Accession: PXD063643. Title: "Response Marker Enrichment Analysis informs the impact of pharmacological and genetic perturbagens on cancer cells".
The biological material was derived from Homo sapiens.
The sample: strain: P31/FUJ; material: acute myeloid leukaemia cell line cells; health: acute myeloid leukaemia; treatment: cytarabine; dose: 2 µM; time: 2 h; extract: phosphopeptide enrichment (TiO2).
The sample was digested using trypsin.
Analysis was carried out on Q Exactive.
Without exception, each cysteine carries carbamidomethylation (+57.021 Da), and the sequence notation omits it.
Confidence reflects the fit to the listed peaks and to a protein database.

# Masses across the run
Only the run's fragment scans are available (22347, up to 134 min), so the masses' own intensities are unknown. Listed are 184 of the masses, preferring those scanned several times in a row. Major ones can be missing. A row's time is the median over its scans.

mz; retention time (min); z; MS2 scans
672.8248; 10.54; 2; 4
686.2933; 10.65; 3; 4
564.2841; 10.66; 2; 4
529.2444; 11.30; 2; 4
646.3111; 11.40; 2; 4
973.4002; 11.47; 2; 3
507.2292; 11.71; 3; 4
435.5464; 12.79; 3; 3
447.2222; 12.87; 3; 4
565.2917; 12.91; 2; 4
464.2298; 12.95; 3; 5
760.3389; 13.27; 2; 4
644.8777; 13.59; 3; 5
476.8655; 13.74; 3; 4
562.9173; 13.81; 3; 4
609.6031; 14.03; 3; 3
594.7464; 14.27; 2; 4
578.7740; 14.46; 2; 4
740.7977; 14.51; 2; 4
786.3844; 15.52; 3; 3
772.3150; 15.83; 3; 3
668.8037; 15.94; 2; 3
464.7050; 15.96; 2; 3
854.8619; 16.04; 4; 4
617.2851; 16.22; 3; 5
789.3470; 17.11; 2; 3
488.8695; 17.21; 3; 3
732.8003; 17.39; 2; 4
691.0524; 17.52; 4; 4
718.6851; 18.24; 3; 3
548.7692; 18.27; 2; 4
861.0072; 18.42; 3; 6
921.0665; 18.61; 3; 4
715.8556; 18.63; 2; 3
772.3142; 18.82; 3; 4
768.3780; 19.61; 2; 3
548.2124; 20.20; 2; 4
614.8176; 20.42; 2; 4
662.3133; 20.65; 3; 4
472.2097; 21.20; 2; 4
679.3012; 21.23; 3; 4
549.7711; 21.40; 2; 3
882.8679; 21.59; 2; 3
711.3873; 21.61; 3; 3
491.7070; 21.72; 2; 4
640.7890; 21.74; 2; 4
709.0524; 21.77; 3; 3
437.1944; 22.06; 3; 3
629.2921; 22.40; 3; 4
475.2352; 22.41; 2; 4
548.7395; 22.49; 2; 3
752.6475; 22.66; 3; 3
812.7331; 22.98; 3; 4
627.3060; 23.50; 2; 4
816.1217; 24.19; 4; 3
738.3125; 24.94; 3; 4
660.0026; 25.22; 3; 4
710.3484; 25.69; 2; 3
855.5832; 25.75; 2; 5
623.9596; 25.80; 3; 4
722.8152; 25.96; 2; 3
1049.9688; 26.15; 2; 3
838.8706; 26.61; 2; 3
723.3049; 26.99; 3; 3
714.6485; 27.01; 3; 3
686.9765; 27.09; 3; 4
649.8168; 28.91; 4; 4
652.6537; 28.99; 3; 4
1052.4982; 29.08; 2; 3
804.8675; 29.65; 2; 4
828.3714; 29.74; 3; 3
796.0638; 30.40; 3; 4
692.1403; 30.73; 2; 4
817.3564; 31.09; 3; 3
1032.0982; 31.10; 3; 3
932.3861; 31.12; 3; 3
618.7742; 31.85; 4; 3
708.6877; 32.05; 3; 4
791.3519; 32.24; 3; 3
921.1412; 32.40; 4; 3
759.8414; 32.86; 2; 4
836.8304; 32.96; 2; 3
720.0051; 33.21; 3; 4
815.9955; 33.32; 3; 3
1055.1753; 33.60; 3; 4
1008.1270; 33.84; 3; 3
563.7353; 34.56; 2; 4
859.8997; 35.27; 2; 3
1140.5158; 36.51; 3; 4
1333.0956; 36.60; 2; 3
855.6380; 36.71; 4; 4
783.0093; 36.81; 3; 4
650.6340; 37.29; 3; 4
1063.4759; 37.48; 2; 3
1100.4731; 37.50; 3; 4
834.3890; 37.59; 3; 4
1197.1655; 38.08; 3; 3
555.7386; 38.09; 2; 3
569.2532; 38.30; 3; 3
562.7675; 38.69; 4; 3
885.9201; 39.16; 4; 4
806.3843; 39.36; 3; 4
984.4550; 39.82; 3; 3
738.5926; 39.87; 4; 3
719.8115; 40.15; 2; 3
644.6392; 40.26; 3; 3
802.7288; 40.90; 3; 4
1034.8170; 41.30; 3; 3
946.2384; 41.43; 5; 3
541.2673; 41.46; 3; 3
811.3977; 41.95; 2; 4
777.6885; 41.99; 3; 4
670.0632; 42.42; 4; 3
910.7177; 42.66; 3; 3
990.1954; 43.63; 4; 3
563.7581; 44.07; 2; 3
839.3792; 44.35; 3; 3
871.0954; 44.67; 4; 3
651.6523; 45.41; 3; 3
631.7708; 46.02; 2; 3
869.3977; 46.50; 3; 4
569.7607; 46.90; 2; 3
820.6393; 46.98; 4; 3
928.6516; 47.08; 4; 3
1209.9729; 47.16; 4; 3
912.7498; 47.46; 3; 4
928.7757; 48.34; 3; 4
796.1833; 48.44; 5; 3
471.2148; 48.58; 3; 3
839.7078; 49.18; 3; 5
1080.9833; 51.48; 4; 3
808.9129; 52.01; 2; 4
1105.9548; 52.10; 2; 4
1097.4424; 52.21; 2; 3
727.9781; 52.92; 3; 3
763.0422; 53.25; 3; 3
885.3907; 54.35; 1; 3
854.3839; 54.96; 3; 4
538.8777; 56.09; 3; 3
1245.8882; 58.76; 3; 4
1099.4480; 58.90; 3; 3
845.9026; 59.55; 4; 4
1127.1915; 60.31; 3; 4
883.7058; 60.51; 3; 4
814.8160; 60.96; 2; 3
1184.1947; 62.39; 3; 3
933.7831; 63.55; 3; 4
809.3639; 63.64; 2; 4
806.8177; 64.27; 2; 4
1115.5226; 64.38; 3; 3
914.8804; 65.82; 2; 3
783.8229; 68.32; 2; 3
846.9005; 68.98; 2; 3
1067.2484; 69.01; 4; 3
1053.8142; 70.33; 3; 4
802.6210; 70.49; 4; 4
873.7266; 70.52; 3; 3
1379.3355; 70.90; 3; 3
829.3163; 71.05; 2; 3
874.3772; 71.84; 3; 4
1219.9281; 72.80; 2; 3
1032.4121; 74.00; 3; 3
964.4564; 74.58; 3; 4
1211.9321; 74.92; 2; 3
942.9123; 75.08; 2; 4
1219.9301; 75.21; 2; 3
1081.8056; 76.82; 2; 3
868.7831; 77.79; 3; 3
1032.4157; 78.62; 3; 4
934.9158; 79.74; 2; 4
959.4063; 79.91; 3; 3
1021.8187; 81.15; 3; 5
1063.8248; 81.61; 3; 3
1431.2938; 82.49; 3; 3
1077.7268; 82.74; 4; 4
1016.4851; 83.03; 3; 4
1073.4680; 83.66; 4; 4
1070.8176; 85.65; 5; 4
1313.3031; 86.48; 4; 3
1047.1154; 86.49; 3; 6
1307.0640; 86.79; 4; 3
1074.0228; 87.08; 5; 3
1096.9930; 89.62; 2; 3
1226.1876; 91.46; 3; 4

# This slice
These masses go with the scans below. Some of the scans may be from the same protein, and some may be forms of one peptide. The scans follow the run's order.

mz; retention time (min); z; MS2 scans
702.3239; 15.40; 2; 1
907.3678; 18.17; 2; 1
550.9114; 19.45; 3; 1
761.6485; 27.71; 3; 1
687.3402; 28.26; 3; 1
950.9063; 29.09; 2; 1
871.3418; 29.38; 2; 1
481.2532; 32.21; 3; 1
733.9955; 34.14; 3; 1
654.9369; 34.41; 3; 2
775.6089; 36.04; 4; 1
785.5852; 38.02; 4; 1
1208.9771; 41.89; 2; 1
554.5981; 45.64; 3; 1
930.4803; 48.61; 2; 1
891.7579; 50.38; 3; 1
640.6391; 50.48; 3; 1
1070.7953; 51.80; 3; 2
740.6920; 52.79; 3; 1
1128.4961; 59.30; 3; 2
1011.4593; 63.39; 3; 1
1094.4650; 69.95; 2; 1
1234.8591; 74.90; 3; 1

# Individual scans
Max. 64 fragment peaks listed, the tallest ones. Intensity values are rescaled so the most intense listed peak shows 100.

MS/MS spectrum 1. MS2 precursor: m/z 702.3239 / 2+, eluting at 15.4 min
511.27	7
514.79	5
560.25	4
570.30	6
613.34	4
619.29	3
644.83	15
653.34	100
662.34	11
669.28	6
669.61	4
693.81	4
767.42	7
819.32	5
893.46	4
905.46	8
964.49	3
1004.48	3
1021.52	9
Ions assigned: {"613.34": "y7+", "767.42": "y9+", "893.46": "y11-H3PO4+", "964.49": "y12-H3PO4+", "653.34": "prec-H3PO4++", "693.81": "prec-NH3++"}
Peptide call: GAAAAAGS[Phospho]PGPGAAAAR, fairly confident, 85%
Protein: Forkhead box protein D2 (FOXD2, O60548)

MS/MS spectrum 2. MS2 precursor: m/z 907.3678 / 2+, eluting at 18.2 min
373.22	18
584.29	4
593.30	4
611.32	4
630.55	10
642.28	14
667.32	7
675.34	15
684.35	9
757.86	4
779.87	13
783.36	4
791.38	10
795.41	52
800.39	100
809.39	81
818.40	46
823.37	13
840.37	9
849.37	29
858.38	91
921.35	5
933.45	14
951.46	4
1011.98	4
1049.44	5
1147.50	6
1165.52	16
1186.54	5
Ions assigned: {"373.22": "y3+", "611.32": "y5+", "795.41": "y7+", "1049.44": "y9+", "642.28": "y11++", "951.46": "y9-H3PO4+", "593.30": "y11-H3PO4++", "667.32": "b6-H3PO4+", "921.35": "b8-H3PO4+", "858.38": "prec-H3PO4++"}
Peptide call: SYIS[Phospho]PHSS[Phospho]PSHTPTR, leaning, 65%; else S[Phospho]YISPHSS[Phospho]PSHTPTR, doubtful, 20%
Too few site-determining ions to place the modification firmly.
Protein: Autophagy-related protein 2 homolog B (ATG2B, Q96BY7), if the peptide is right

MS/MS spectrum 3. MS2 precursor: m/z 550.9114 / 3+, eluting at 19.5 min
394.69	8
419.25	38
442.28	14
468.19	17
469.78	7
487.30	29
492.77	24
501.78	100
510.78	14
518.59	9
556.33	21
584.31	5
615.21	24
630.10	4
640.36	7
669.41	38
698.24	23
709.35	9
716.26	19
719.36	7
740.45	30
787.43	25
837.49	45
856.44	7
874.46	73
Ions assigned: no assignments
Peptide call: unassigned

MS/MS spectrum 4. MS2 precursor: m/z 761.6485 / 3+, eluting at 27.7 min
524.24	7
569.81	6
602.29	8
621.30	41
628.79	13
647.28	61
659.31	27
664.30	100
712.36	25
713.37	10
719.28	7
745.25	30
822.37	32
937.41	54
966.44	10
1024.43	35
Ions assigned: {"602.29": "y5+", "659.31": "y6+", "822.37": "y7+", "937.41": "y8+", "1024.43": "y9+"}
Peptide call: GNAS[Phospho]PGAATHDSLSDYGPQDSR, tentative, 40%; else GNASPGAATHDS[Phospho]LSDYGPQDSR, doubtful, 15%
Too few site-determining ions to place the modification firmly.
Protein: Transcription factor 20 (TCF20, Q9UGU0), if the peptide is right

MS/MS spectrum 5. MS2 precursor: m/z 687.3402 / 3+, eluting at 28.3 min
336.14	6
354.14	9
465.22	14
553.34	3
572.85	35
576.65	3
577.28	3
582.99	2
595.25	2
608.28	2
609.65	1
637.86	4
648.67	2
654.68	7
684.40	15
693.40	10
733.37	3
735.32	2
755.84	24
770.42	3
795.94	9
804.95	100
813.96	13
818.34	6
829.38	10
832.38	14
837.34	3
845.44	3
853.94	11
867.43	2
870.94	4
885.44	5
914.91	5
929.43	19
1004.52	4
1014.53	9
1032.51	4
Ions assigned: {"553.34": "y5+", "572.85": "y11++", "733.37": "y14++", "853.94": "y17++", "354.14": "b3+", "595.25": "b6+", "684.40": "y14-H3PO4++", "804.95": "y17-H3PO4++", "845.44": "y17-NH3++", "336.14": "b3-H2O+", "818.34": "b9-H3PO4+", "654.68": "prec-H3PO4+++"}
Peptide call: DTHPGSPGS[Phospho]PGPALRPLPAR, tentative, 50%; else DTHPGS[Phospho]PGSPGPALRPLPAR, doubtful, 10%
Too few site-determining ions to place the modification firmly.
Protein: Zinc finger protein 444 (ZNF444, Q8N0Y2), if the peptide is right

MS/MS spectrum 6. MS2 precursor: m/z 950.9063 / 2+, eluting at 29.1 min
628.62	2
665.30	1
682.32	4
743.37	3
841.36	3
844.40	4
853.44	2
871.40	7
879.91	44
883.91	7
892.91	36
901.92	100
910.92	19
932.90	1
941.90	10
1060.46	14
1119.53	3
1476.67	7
Ions assigned: {"844.40": "y7+", "1060.46": "y9+", "1476.67": "y13+", "841.36": "b7+", "743.37": "b7-H3PO4+", "901.92": "prec-H3PO4++", "941.90": "prec-H2O++"}
Peptide call: RTS[Phospho]STLDSEGTFNSYR, doubtful, 30%; else RT[Phospho]SSTLDSEGTFNSYR, doubtful, 10%; else RTSS[Phospho]TLDSEGTFNSYR, doubtful, 10%; else RTSST[Phospho]LDSEGTFNSYR, doubtful, 5%
Too few site-determining ions to place the modification firmly.
Protein: TBC1 domain family member 5 (TBC1D5, Q92609), if the peptide is right

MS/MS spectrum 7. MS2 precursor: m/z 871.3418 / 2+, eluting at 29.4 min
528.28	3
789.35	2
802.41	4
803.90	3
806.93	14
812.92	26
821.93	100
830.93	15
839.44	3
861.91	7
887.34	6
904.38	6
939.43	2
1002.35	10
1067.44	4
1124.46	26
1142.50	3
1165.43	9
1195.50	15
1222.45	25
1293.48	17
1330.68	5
Ions assigned: {"887.34": "y7+", "1002.35": "y8+", "1165.43": "y9+", "1222.45": "y10+", "1293.48": "y11+", "528.28": "y5-H3PO4+", "789.35": "y7-H3PO4+", "904.38": "y8-H3PO4+", "1067.44": "y9-H3PO4+", "1124.46": "y10-H3PO4+", "1195.50": "y11-H3PO4+"}
Peptide call: AETFAGYDCTNS[Phospho]PTK, leaning, 75%; else AETFAGYDCTNSPT[Phospho]K, doubtful, 10%
Too few site-determining ions to place the modification firmly.
Protein: Rho guanine nucleotide exchange factor 18 (ARHGEF18, Q6ZSZ5)

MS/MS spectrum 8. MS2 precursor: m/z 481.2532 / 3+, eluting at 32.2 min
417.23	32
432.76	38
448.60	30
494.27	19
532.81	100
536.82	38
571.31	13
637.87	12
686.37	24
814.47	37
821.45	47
Ions assigned: {"686.37": "y6+", "814.47": "y7+", "532.81": "y9++", "637.87": "y11++", "494.27": "b9-H3PO4++", "448.60": "prec-H3PO4+++"}
Peptide call: S[Phospho]PLHIKDDVLPK, fairly confident, 90%
Protein: Telomere-associated protein RIF1 (RIF1, Q5UIP0)

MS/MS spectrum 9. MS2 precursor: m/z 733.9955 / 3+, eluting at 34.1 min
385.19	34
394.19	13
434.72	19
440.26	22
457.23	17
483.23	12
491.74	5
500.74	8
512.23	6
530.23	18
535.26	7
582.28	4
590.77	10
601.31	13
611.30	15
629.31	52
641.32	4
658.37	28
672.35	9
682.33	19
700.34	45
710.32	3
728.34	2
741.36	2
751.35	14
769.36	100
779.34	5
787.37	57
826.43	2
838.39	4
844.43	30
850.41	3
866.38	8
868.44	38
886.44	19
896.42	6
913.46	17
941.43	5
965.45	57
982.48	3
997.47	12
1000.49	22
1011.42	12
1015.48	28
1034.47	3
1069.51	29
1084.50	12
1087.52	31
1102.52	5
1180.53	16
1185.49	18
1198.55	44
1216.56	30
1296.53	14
Ions assigned: {"440.26": "y4+", "658.37": "y6+", "844.43": "y8+", "1011.42": "y9+", "1185.49": "y11+", "530.23": "b5+", "629.31": "b6+", "700.34": "b7+", "787.37": "b8+", "394.19": "b8++", "886.44": "b9+", "1015.48": "b10+", "1102.52": "b11+", "826.43": "y8-H2O+", "913.46": "y9-H3PO4+", "457.23": "y9-H3PO4++", "1000.49": "y10-H3PO4+", "500.74": "y10-H3PO4++", "1087.52": "y11-H3PO4+", "1216.56": "y12-H3PO4+", "1296.53": "y12-H2O+", "512.23": "b5-H2O+", "611.30": "b6-H2O+", "682.33": "b7-H2O+", "769.36": "b8-H2O+", "385.19": "b8-H2O++", "868.44": "b9-H2O+", "434.72": "b9-H2O++", "997.47": "b10-H2O+", "1084.50": "b11-H2O+", "601.31": "a6+"}
Peptide call: HTFSGVASVESSS[Phospho]GEAFHVGK, confident, 98%
Protein: Alpha-2-HS-glycoprotein (AHSG, P12763, Bos taurus), a common contaminant

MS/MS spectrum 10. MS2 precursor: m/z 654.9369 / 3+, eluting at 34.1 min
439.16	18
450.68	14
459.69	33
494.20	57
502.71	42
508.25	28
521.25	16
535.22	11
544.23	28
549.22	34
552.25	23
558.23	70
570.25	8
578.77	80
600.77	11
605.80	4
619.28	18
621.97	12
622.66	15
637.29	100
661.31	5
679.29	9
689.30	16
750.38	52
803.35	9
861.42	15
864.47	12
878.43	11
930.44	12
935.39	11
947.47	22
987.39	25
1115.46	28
Ions assigned: {"637.29": "y5+", "750.38": "y6+", "878.43": "y7+", "439.16": "b4+", "552.25": "b5+", "689.30": "b6+", "803.35": "b7+", "459.69": "b8++", "619.28": "y5-H2O+", "861.42": "y7-NH3+", "947.47": "y8-H3PO4+", "450.68": "b8-H2O++", "987.39": "b9-H3PO4+", "494.20": "b9-H3PO4++", "1115.46": "b10-H3PO4+", "558.23": "b10-H3PO4++", "679.29": "b12-H3PO4++", "661.31": "a6+"}
Peptide call: [Acetyl]-SGDHLHNDS[Phospho]QIEADFR, confident, 99%
Protein: DNA topoisomerase 1 (TOP1, P11387)

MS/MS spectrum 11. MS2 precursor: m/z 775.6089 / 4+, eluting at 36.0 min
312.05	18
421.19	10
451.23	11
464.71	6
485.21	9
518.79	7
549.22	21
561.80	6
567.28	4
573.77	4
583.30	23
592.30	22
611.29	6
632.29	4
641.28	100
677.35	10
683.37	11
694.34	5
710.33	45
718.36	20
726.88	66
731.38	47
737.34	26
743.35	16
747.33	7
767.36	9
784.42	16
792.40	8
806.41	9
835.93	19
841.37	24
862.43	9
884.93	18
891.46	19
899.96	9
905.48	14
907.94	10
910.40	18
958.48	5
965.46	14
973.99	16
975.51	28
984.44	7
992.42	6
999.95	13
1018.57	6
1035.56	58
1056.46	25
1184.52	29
Ions assigned: {"1035.56": "y9+", "884.93": "y15++", "485.21": "b4+", "710.33": "b6+", "841.37": "b7+", "421.19": "b7++", "464.71": "b8++", "1056.46": "b9+", "1184.52": "y10-H2O+", "835.93": "y15-H3PO4++", "899.96": "y16-H3PO4++", "910.40": "b8-H2O+"}
Peptide call: M[Oxidation]IHSPQMSQFQSLTHQS[Phospho]PPQQNVQPK, leaning, 65%; else M[Oxidation]IHSPQMSQFQS[Phospho]LTHQSPPQQNVQPK, doubtful, 15%; else M[Oxidation]IHSPQMSQFQSLT[Phospho]HQSPPQQNVQPK, doubtful, 10%
Too few site-determining ions to place the modification firmly.
Protein: Bromodomain-containing protein 4 (BRD4, O60885)

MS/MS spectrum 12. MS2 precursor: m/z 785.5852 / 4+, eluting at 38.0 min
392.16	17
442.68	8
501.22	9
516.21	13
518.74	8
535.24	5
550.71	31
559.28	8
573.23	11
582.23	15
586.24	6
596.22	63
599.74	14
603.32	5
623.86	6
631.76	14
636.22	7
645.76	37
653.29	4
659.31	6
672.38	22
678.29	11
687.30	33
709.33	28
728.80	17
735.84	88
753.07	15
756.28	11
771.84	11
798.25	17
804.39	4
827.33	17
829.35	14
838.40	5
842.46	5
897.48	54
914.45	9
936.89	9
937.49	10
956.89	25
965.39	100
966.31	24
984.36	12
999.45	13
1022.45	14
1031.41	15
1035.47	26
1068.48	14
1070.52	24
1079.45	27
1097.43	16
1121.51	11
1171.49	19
Ions assigned: {"1171.49": "y10+", "586.24": "y10++", "771.84": "y13++", "829.35": "y14++", "936.89": "y16++", "965.39": "y17++", "798.25": "b6+", "984.36": "b8+", "1097.43": "b9+", "956.89": "y17-NH3++", "999.45": "b9-H3PO4+"}
Peptide call: KDS[Phospho]EEEVSLLGSQDIEEGNHQVEDGCR, fairly confident, 90%
Protein: V-type proton ATPase 116 kDa subunit a 2 (ATP6V0A2, Q9Y487)

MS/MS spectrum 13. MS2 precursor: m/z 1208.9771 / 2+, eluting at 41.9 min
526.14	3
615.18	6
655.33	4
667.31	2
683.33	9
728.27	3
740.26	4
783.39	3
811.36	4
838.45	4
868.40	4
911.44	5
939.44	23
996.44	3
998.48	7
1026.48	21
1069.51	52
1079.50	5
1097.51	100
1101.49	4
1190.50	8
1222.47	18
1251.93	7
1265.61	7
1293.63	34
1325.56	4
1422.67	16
Ions assigned: {"683.33": "b6+", "868.40": "b9+", "939.44": "b10+", "1026.48": "b11+", "1097.51": "b12+", "1293.63": "b14+", "1422.67": "b15+", "1222.47": "y11-H3PO4+", "1079.50": "b12-H2O+", "655.33": "a6+", "911.44": "a10+", "998.48": "a11+", "1069.51": "a12+"}
Peptide call: REPGGWGAGASAPVEDDS[Phospho]DAETY, tentative, 60%; else REPGGWGAGASAPVEDDSDAET[Phospho]Y, doubtful, 30%
Too few site-determining ions to place the modification firmly.
Protein: Cell death regulator Aven (AVEN, Q9NQS1)

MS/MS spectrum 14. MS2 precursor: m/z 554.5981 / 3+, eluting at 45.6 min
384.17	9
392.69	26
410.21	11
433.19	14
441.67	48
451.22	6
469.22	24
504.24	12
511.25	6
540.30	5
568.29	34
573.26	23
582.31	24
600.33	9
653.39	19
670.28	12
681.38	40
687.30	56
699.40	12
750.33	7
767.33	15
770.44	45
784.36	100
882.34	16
Ions assigned: no assignments
Peptide call: no reliable match

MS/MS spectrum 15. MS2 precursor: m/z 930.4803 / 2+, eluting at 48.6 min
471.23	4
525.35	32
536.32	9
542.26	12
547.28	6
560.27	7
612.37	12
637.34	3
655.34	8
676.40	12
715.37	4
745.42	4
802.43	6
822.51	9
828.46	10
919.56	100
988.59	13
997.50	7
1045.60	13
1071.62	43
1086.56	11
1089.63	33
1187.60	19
Ions assigned: {"612.37": "y6+", "822.51": "y8+", "919.56": "y9+", "1086.56": "y10+", "1187.60": "y11+", "560.27": "b7+", "988.59": "y10-H3PO4+", "1089.63": "y11-H3PO4+", "542.26": "b7-H2O+", "655.34": "b8-H2O+"}
Peptide call: ALSSGGSITS[Phospho]PPLSPALPK, fairly confident, 90%
Protein: GRB10-interacting GYF protein 2 (GIGYF2, Q6Y7W6)

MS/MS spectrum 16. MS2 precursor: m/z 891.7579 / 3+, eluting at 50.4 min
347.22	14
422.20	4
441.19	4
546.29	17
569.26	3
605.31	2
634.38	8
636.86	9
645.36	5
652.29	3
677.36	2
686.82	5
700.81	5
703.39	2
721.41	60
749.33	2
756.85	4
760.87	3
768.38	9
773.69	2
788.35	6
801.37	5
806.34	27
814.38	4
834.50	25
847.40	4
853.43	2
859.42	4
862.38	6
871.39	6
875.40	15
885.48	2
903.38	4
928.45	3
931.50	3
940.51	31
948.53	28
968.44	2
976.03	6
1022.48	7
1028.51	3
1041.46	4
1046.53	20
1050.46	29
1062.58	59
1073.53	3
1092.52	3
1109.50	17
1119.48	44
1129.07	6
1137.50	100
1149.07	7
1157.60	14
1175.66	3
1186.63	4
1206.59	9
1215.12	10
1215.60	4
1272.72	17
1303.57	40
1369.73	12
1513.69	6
Ions assigned: {"347.22": "y3+", "634.38": "y6+", "721.41": "y7+", "834.50": "y8+", "948.53": "y9+", "1062.58": "y10+", "1175.66": "y11+", "1272.72": "y12+", "636.86": "y12++", "806.34": "b7+", "903.38": "b8+", "1050.46": "b9+", "1137.50": "b10+", "569.26": "b10++", "703.39": "y7-H2O+", "931.50": "y9-NH3+", "885.48": "y17-H3PO4++", "1119.48": "b10-H2O+", "1303.57": "b12-H3PO4+", "652.29": "b12-H3PO4++", "700.81": "b13-H3PO4++", "1513.69": "b14-H3PO4+", "814.38": "b15-H3PO4++", "871.39": "b16-H3PO4++", "875.40": "a8+", "1109.50": "a10+"}
Peptide call: FDGSENRPFSPS[Phospho]PLNNISSTVTVK, fairly confident, 95%
Protein: Telomere-associated protein RIF1 (RIF1, Q5UIP0)

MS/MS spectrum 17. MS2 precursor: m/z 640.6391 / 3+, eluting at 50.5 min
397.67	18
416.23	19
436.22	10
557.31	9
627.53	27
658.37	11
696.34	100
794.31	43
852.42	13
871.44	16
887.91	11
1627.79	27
Ions assigned: {"416.23": "y4+", "794.31": "y8+", "397.67": "y8++", "557.31": "b5+", "871.44": "b8+", "696.34": "y8-H3PO4+", "852.42": "y10-H3PO4+"}
Peptide call: CLLGIEQGVGVPGGS[Phospho]PGSR, fairly confident, 90%
Protein: Protein unc-13 homolog D (UNC13D, Q70J99)

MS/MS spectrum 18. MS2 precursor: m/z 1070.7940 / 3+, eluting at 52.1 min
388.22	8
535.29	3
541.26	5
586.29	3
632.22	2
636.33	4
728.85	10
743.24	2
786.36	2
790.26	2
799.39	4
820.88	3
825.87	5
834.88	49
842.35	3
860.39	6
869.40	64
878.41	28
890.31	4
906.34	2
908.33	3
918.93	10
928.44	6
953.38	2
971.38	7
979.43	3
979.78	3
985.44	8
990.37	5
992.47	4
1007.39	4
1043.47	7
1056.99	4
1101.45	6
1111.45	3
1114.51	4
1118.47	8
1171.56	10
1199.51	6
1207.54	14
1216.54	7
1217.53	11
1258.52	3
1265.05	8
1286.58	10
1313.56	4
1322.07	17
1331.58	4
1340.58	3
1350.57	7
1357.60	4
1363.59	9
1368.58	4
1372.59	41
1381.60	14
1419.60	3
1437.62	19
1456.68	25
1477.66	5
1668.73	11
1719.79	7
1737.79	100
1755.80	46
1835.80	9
Ions assigned: {"388.22": "y4+", "535.29": "y5+", "636.33": "y6+", "799.39": "y7+", "928.44": "y8+", "1043.47": "y9+", "1171.56": "y10+", "586.29": "y10++", "1286.58": "y11+", "1456.68": "y13+", "728.85": "y13++", "786.36": "y14++", "1835.80": "y16+", "820.88": "y15-H3PO4++", "1737.79": "y16-H3PO4+", "869.40": "y16-H3PO4++", "918.93": "y17-H3PO4++", "992.47": "y18-H3PO4++", "1056.99": "y19-H3PO4++", "1114.51": "y20-H3PO4++", "1207.54": "y22-H3PO4++", "1265.05": "y23-H3PO4++", "1322.07": "y24-H3PO4++", "1372.59": "y25-H3PO4++", "1477.66": "y27-H3PO4++", "1111.45": "b11-H2O+", "1258.52": "b12-H2O+", "1357.60": "b13-H2O+", "541.26": "internal PITND"}
Peptide call: ASPITNDGEDEFVPS[Phospho]DGLDKDEYTFSPGK, confident, 99%
Protein: DNA topoisomerase 2-beta (TOP2B, Q02880)

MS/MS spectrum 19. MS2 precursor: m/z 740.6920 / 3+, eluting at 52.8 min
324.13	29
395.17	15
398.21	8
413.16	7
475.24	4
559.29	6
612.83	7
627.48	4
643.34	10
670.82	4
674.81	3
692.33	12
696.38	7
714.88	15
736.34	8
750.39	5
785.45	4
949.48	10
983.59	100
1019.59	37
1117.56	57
Ions assigned: {"949.48": "y8+", "475.24": "y8++", "1117.56": "y10+", "559.29": "y10++", "714.88": "y13++", "750.39": "y14++", "1019.59": "y10-H3PO4+", "413.16": "b4-H3PO4+"}
Peptide call: [Acetyl]-S[Phospho]ETAPLAPTIPAPAEKT[Phospho]PVK, tentative, 45%; else [Acetyl]-SET[Phospho]APLAPTIPAPAEKT[Phospho]PVK, tentative, 40%
Too few site-determining ions to place the modification firmly.
Protein: Histone H1.3 (H1-3, P16402)

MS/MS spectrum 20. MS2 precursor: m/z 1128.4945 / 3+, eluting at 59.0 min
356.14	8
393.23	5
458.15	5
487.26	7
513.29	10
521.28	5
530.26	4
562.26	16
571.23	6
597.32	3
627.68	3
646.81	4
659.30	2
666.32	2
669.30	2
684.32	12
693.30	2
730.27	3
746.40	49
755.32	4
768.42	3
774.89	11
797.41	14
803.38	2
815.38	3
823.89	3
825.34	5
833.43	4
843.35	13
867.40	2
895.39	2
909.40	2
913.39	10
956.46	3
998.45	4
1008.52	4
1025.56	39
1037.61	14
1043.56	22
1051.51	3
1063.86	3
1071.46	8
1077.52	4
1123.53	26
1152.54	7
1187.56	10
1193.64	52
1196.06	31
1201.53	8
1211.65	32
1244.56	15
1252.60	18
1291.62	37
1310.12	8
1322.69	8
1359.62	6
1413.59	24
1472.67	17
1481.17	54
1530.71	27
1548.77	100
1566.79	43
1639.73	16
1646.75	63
Ions assigned: {"393.23": "y3+", "521.28": "y4+", "746.40": "y6+", "913.39": "y7+", "1123.53": "y9+", "562.26": "y9++", "1291.62": "y11+", "1646.75": "y14+", "823.89": "y14++", "1201.53": "y21++", "895.39": "b8+", "1025.56": "y9-H3PO4+", "513.29": "y9-H3PO4++", "1193.64": "y11-H3PO4+", "597.32": "y11-H3PO4++", "1322.69": "y12-H3PO4+", "1548.77": "y14-H3PO4+", "774.89": "y14-H3PO4++", "815.38": "y14-NH3++", "1051.51": "y19-H3PO4++", "1152.54": "y21-H3PO4++", "1196.06": "y22-H3PO4++", "1252.60": "y23-H3PO4++", "1310.12": "y24-H3PO4++", "684.32": "b7-H3PO4+", "797.41": "b8-H3PO4+", "1639.73": "b16-H3PO4+"}
Peptide call: LLGS[Phospho]SEDLSSDSESHLPEEPAPLS[Phospho]PQQAFR, tentative, 55%; else LLGSS[Phospho]EDLSSDSESHLPEEPAPLS[Phospho]PQQAFR, doubtful, 35%
Too few site-determining ions to place the modification firmly.
Protein: TBC1 domain family member 1 (TBC1D1, Q86TI0)

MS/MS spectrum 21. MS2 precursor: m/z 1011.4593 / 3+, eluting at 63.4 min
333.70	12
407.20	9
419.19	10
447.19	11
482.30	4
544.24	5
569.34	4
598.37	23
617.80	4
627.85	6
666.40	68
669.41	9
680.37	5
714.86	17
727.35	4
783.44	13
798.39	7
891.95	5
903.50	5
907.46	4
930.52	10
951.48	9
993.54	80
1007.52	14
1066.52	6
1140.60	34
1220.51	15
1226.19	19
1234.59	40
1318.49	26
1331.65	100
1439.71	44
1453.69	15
Ions assigned: no assignments
Peptide call: not identified

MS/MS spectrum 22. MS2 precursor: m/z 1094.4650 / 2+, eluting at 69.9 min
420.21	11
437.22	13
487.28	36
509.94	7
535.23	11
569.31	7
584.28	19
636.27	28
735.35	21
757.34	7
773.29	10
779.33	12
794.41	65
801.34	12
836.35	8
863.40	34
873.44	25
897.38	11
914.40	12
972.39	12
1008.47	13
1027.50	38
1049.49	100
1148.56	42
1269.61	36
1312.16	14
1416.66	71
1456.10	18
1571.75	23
Ions assigned: {"420.21": "y3+", "535.23": "y4+", "735.35": "y6+", "863.40": "y7+", "1049.49": "y8+", "1148.56": "y9+", "779.33": "b8-H3PO4+"}
Peptide call: [Gln->pyro-Glu]-QIANS[Phospho]QDGYVWQVTDMNR, leaning, 80%; else [Gln->pyro-Glu]-QIANSQDGY[Phospho]VWQVTDMNR, doubtful, 10%
Too few site-determining ions to place the modification firmly.
Protein: RNA-binding protein RO60 (RO60, P10155)

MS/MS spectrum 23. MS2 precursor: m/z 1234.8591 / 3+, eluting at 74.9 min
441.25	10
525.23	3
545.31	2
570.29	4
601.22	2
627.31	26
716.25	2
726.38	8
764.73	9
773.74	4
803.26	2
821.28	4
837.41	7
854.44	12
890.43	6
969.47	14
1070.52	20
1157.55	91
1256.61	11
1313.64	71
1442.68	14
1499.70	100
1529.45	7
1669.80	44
Ions assigned: {"441.25": "y3+", "570.29": "y4+", "627.31": "y5+", "726.38": "y6+", "854.44": "y7+", "969.47": "y8+", "1070.52": "y9+", "1157.55": "y10+", "1256.61": "y11+", "1313.64": "y12+", "1442.68": "y13+", "1499.70": "y14+", "1669.80": "y16+", "821.28": "b8+", "837.41": "y7-NH3+", "890.43": "y17-H2O++", "803.26": "b8-H2O+", "1529.45": "b14-NH3+"}
Peptide call: TDADSESDNS[Phospho]DNNTIFVQGLGEGVSTDQVGEFFK, tentative, 55%; else TDADSESDNSDNNT[Phospho]IFVQGLGEGVSTDQVGEFFK, doubtful, 10%; else T[Phospho]DADSESDNSDNNTIFVQGLGEGVSTDQVGEFFK, doubtful, 10%; else TDADS[Phospho]ESDNSDNNTIFVQGLGEGVSTDQVGEFFK, doubtful, 5%
Too few site-determining ions to place the modification firmly.
Protein: TATA-binding protein-associated factor 2N (TAF15, Q92804)

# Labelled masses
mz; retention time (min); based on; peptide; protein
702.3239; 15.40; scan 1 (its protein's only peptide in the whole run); GAAAAAGS[Phospho]PGPGAAAAR; FOXD2 (rests on one peptide)
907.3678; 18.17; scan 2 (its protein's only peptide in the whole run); SYIS[Phospho]PHSS[Phospho]PSHTPTR (uncertain); ATG2B, if the peptide is right (rests on one peptide)
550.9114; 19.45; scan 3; unlabelled; -
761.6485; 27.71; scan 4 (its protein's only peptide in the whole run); GNAS[Phospho]PGAATHDSLSDYGPQDSR (only a guess); TCF20, if the peptide is right (rests on one peptide)
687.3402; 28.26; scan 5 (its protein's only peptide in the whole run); DTHPGSPGS[Phospho]PGPALRPLPAR (uncertain); ZNF444, if the peptide is right (rests on one peptide)
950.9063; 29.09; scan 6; RTS[Phospho]STLDSEGTFNSYR (only a guess); TBC1D5, if the peptide is right
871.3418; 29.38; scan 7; AETFAGYDCTNS[Phospho]PTK (site uncertain); ARHGEF18
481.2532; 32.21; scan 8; S[Phospho]PLHIKDDVLPK; RIF1
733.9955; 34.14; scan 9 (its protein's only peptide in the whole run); HTFSGVASVESSS[Phospho]GEAFHVGK; AHSG of Bos taurus, a contaminant (rests on one peptide)
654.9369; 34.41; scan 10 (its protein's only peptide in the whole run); [Acetyl]-SGDHLHNDS[Phospho]QIEADFR; TOP1 (rests on one peptide)
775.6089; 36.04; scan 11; M[Oxidation]IHSPQMSQFQSLTHQS[Phospho]PPQQNVQPK (site uncertain); BRD4
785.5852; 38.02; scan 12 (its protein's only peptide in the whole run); KDS[Phospho]EEEVSLLGSQDIEEGNHQVEDGCR; ATP6V0A2 (rests on one peptide)
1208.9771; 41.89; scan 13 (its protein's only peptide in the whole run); REPGGWGAGASAPVEDDS[Phospho]DAETY (site uncertain); AVEN (rests on one peptide)
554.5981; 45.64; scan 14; unlabelled; -
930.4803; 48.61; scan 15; ALSSGGSITS[Phospho]PPLSPALPK; GIGYF2
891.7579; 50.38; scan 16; FDGSENRPFSPS[Phospho]PLNNISSTVTVK; RIF1
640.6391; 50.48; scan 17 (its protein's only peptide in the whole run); CLLGIEQGVGVPGGS[Phospho]PGSR; UNC13D (rests on one peptide)
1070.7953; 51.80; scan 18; ASPITNDGEDEFVPS[Phospho]DGLDKDEYTFSPGK; TOP2B
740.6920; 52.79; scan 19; [Acetyl]-S[Phospho]ETAPLAPTIPAPAEKT[Phospho]PVK (site uncertain); H1-3
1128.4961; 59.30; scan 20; LLGS[Phospho]SEDLSSDSESHLPEEPAPLS[Phospho]PQQAFR (site uncertain); TBC1D1
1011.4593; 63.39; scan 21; unlabelled; -
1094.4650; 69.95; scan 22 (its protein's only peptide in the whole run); [Gln->pyro-Glu]-QIANS[Phospho]QDGYVWQVTDMNR (site uncertain); RO60 (rests on one peptide)
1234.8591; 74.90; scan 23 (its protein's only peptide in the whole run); TDADSESDNS[Phospho]DNNTIFVQGLGEGVSTDQVGEFFK (site uncertain); TAF15 (rests on one peptide)

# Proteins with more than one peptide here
- Scans 8 and 16: 2 peptides of Telomere-associated protein RIF1 (RIF1, Q5UIP0). These scans cover residues 1227-1250 and 1454-1465 of its 2472 residues.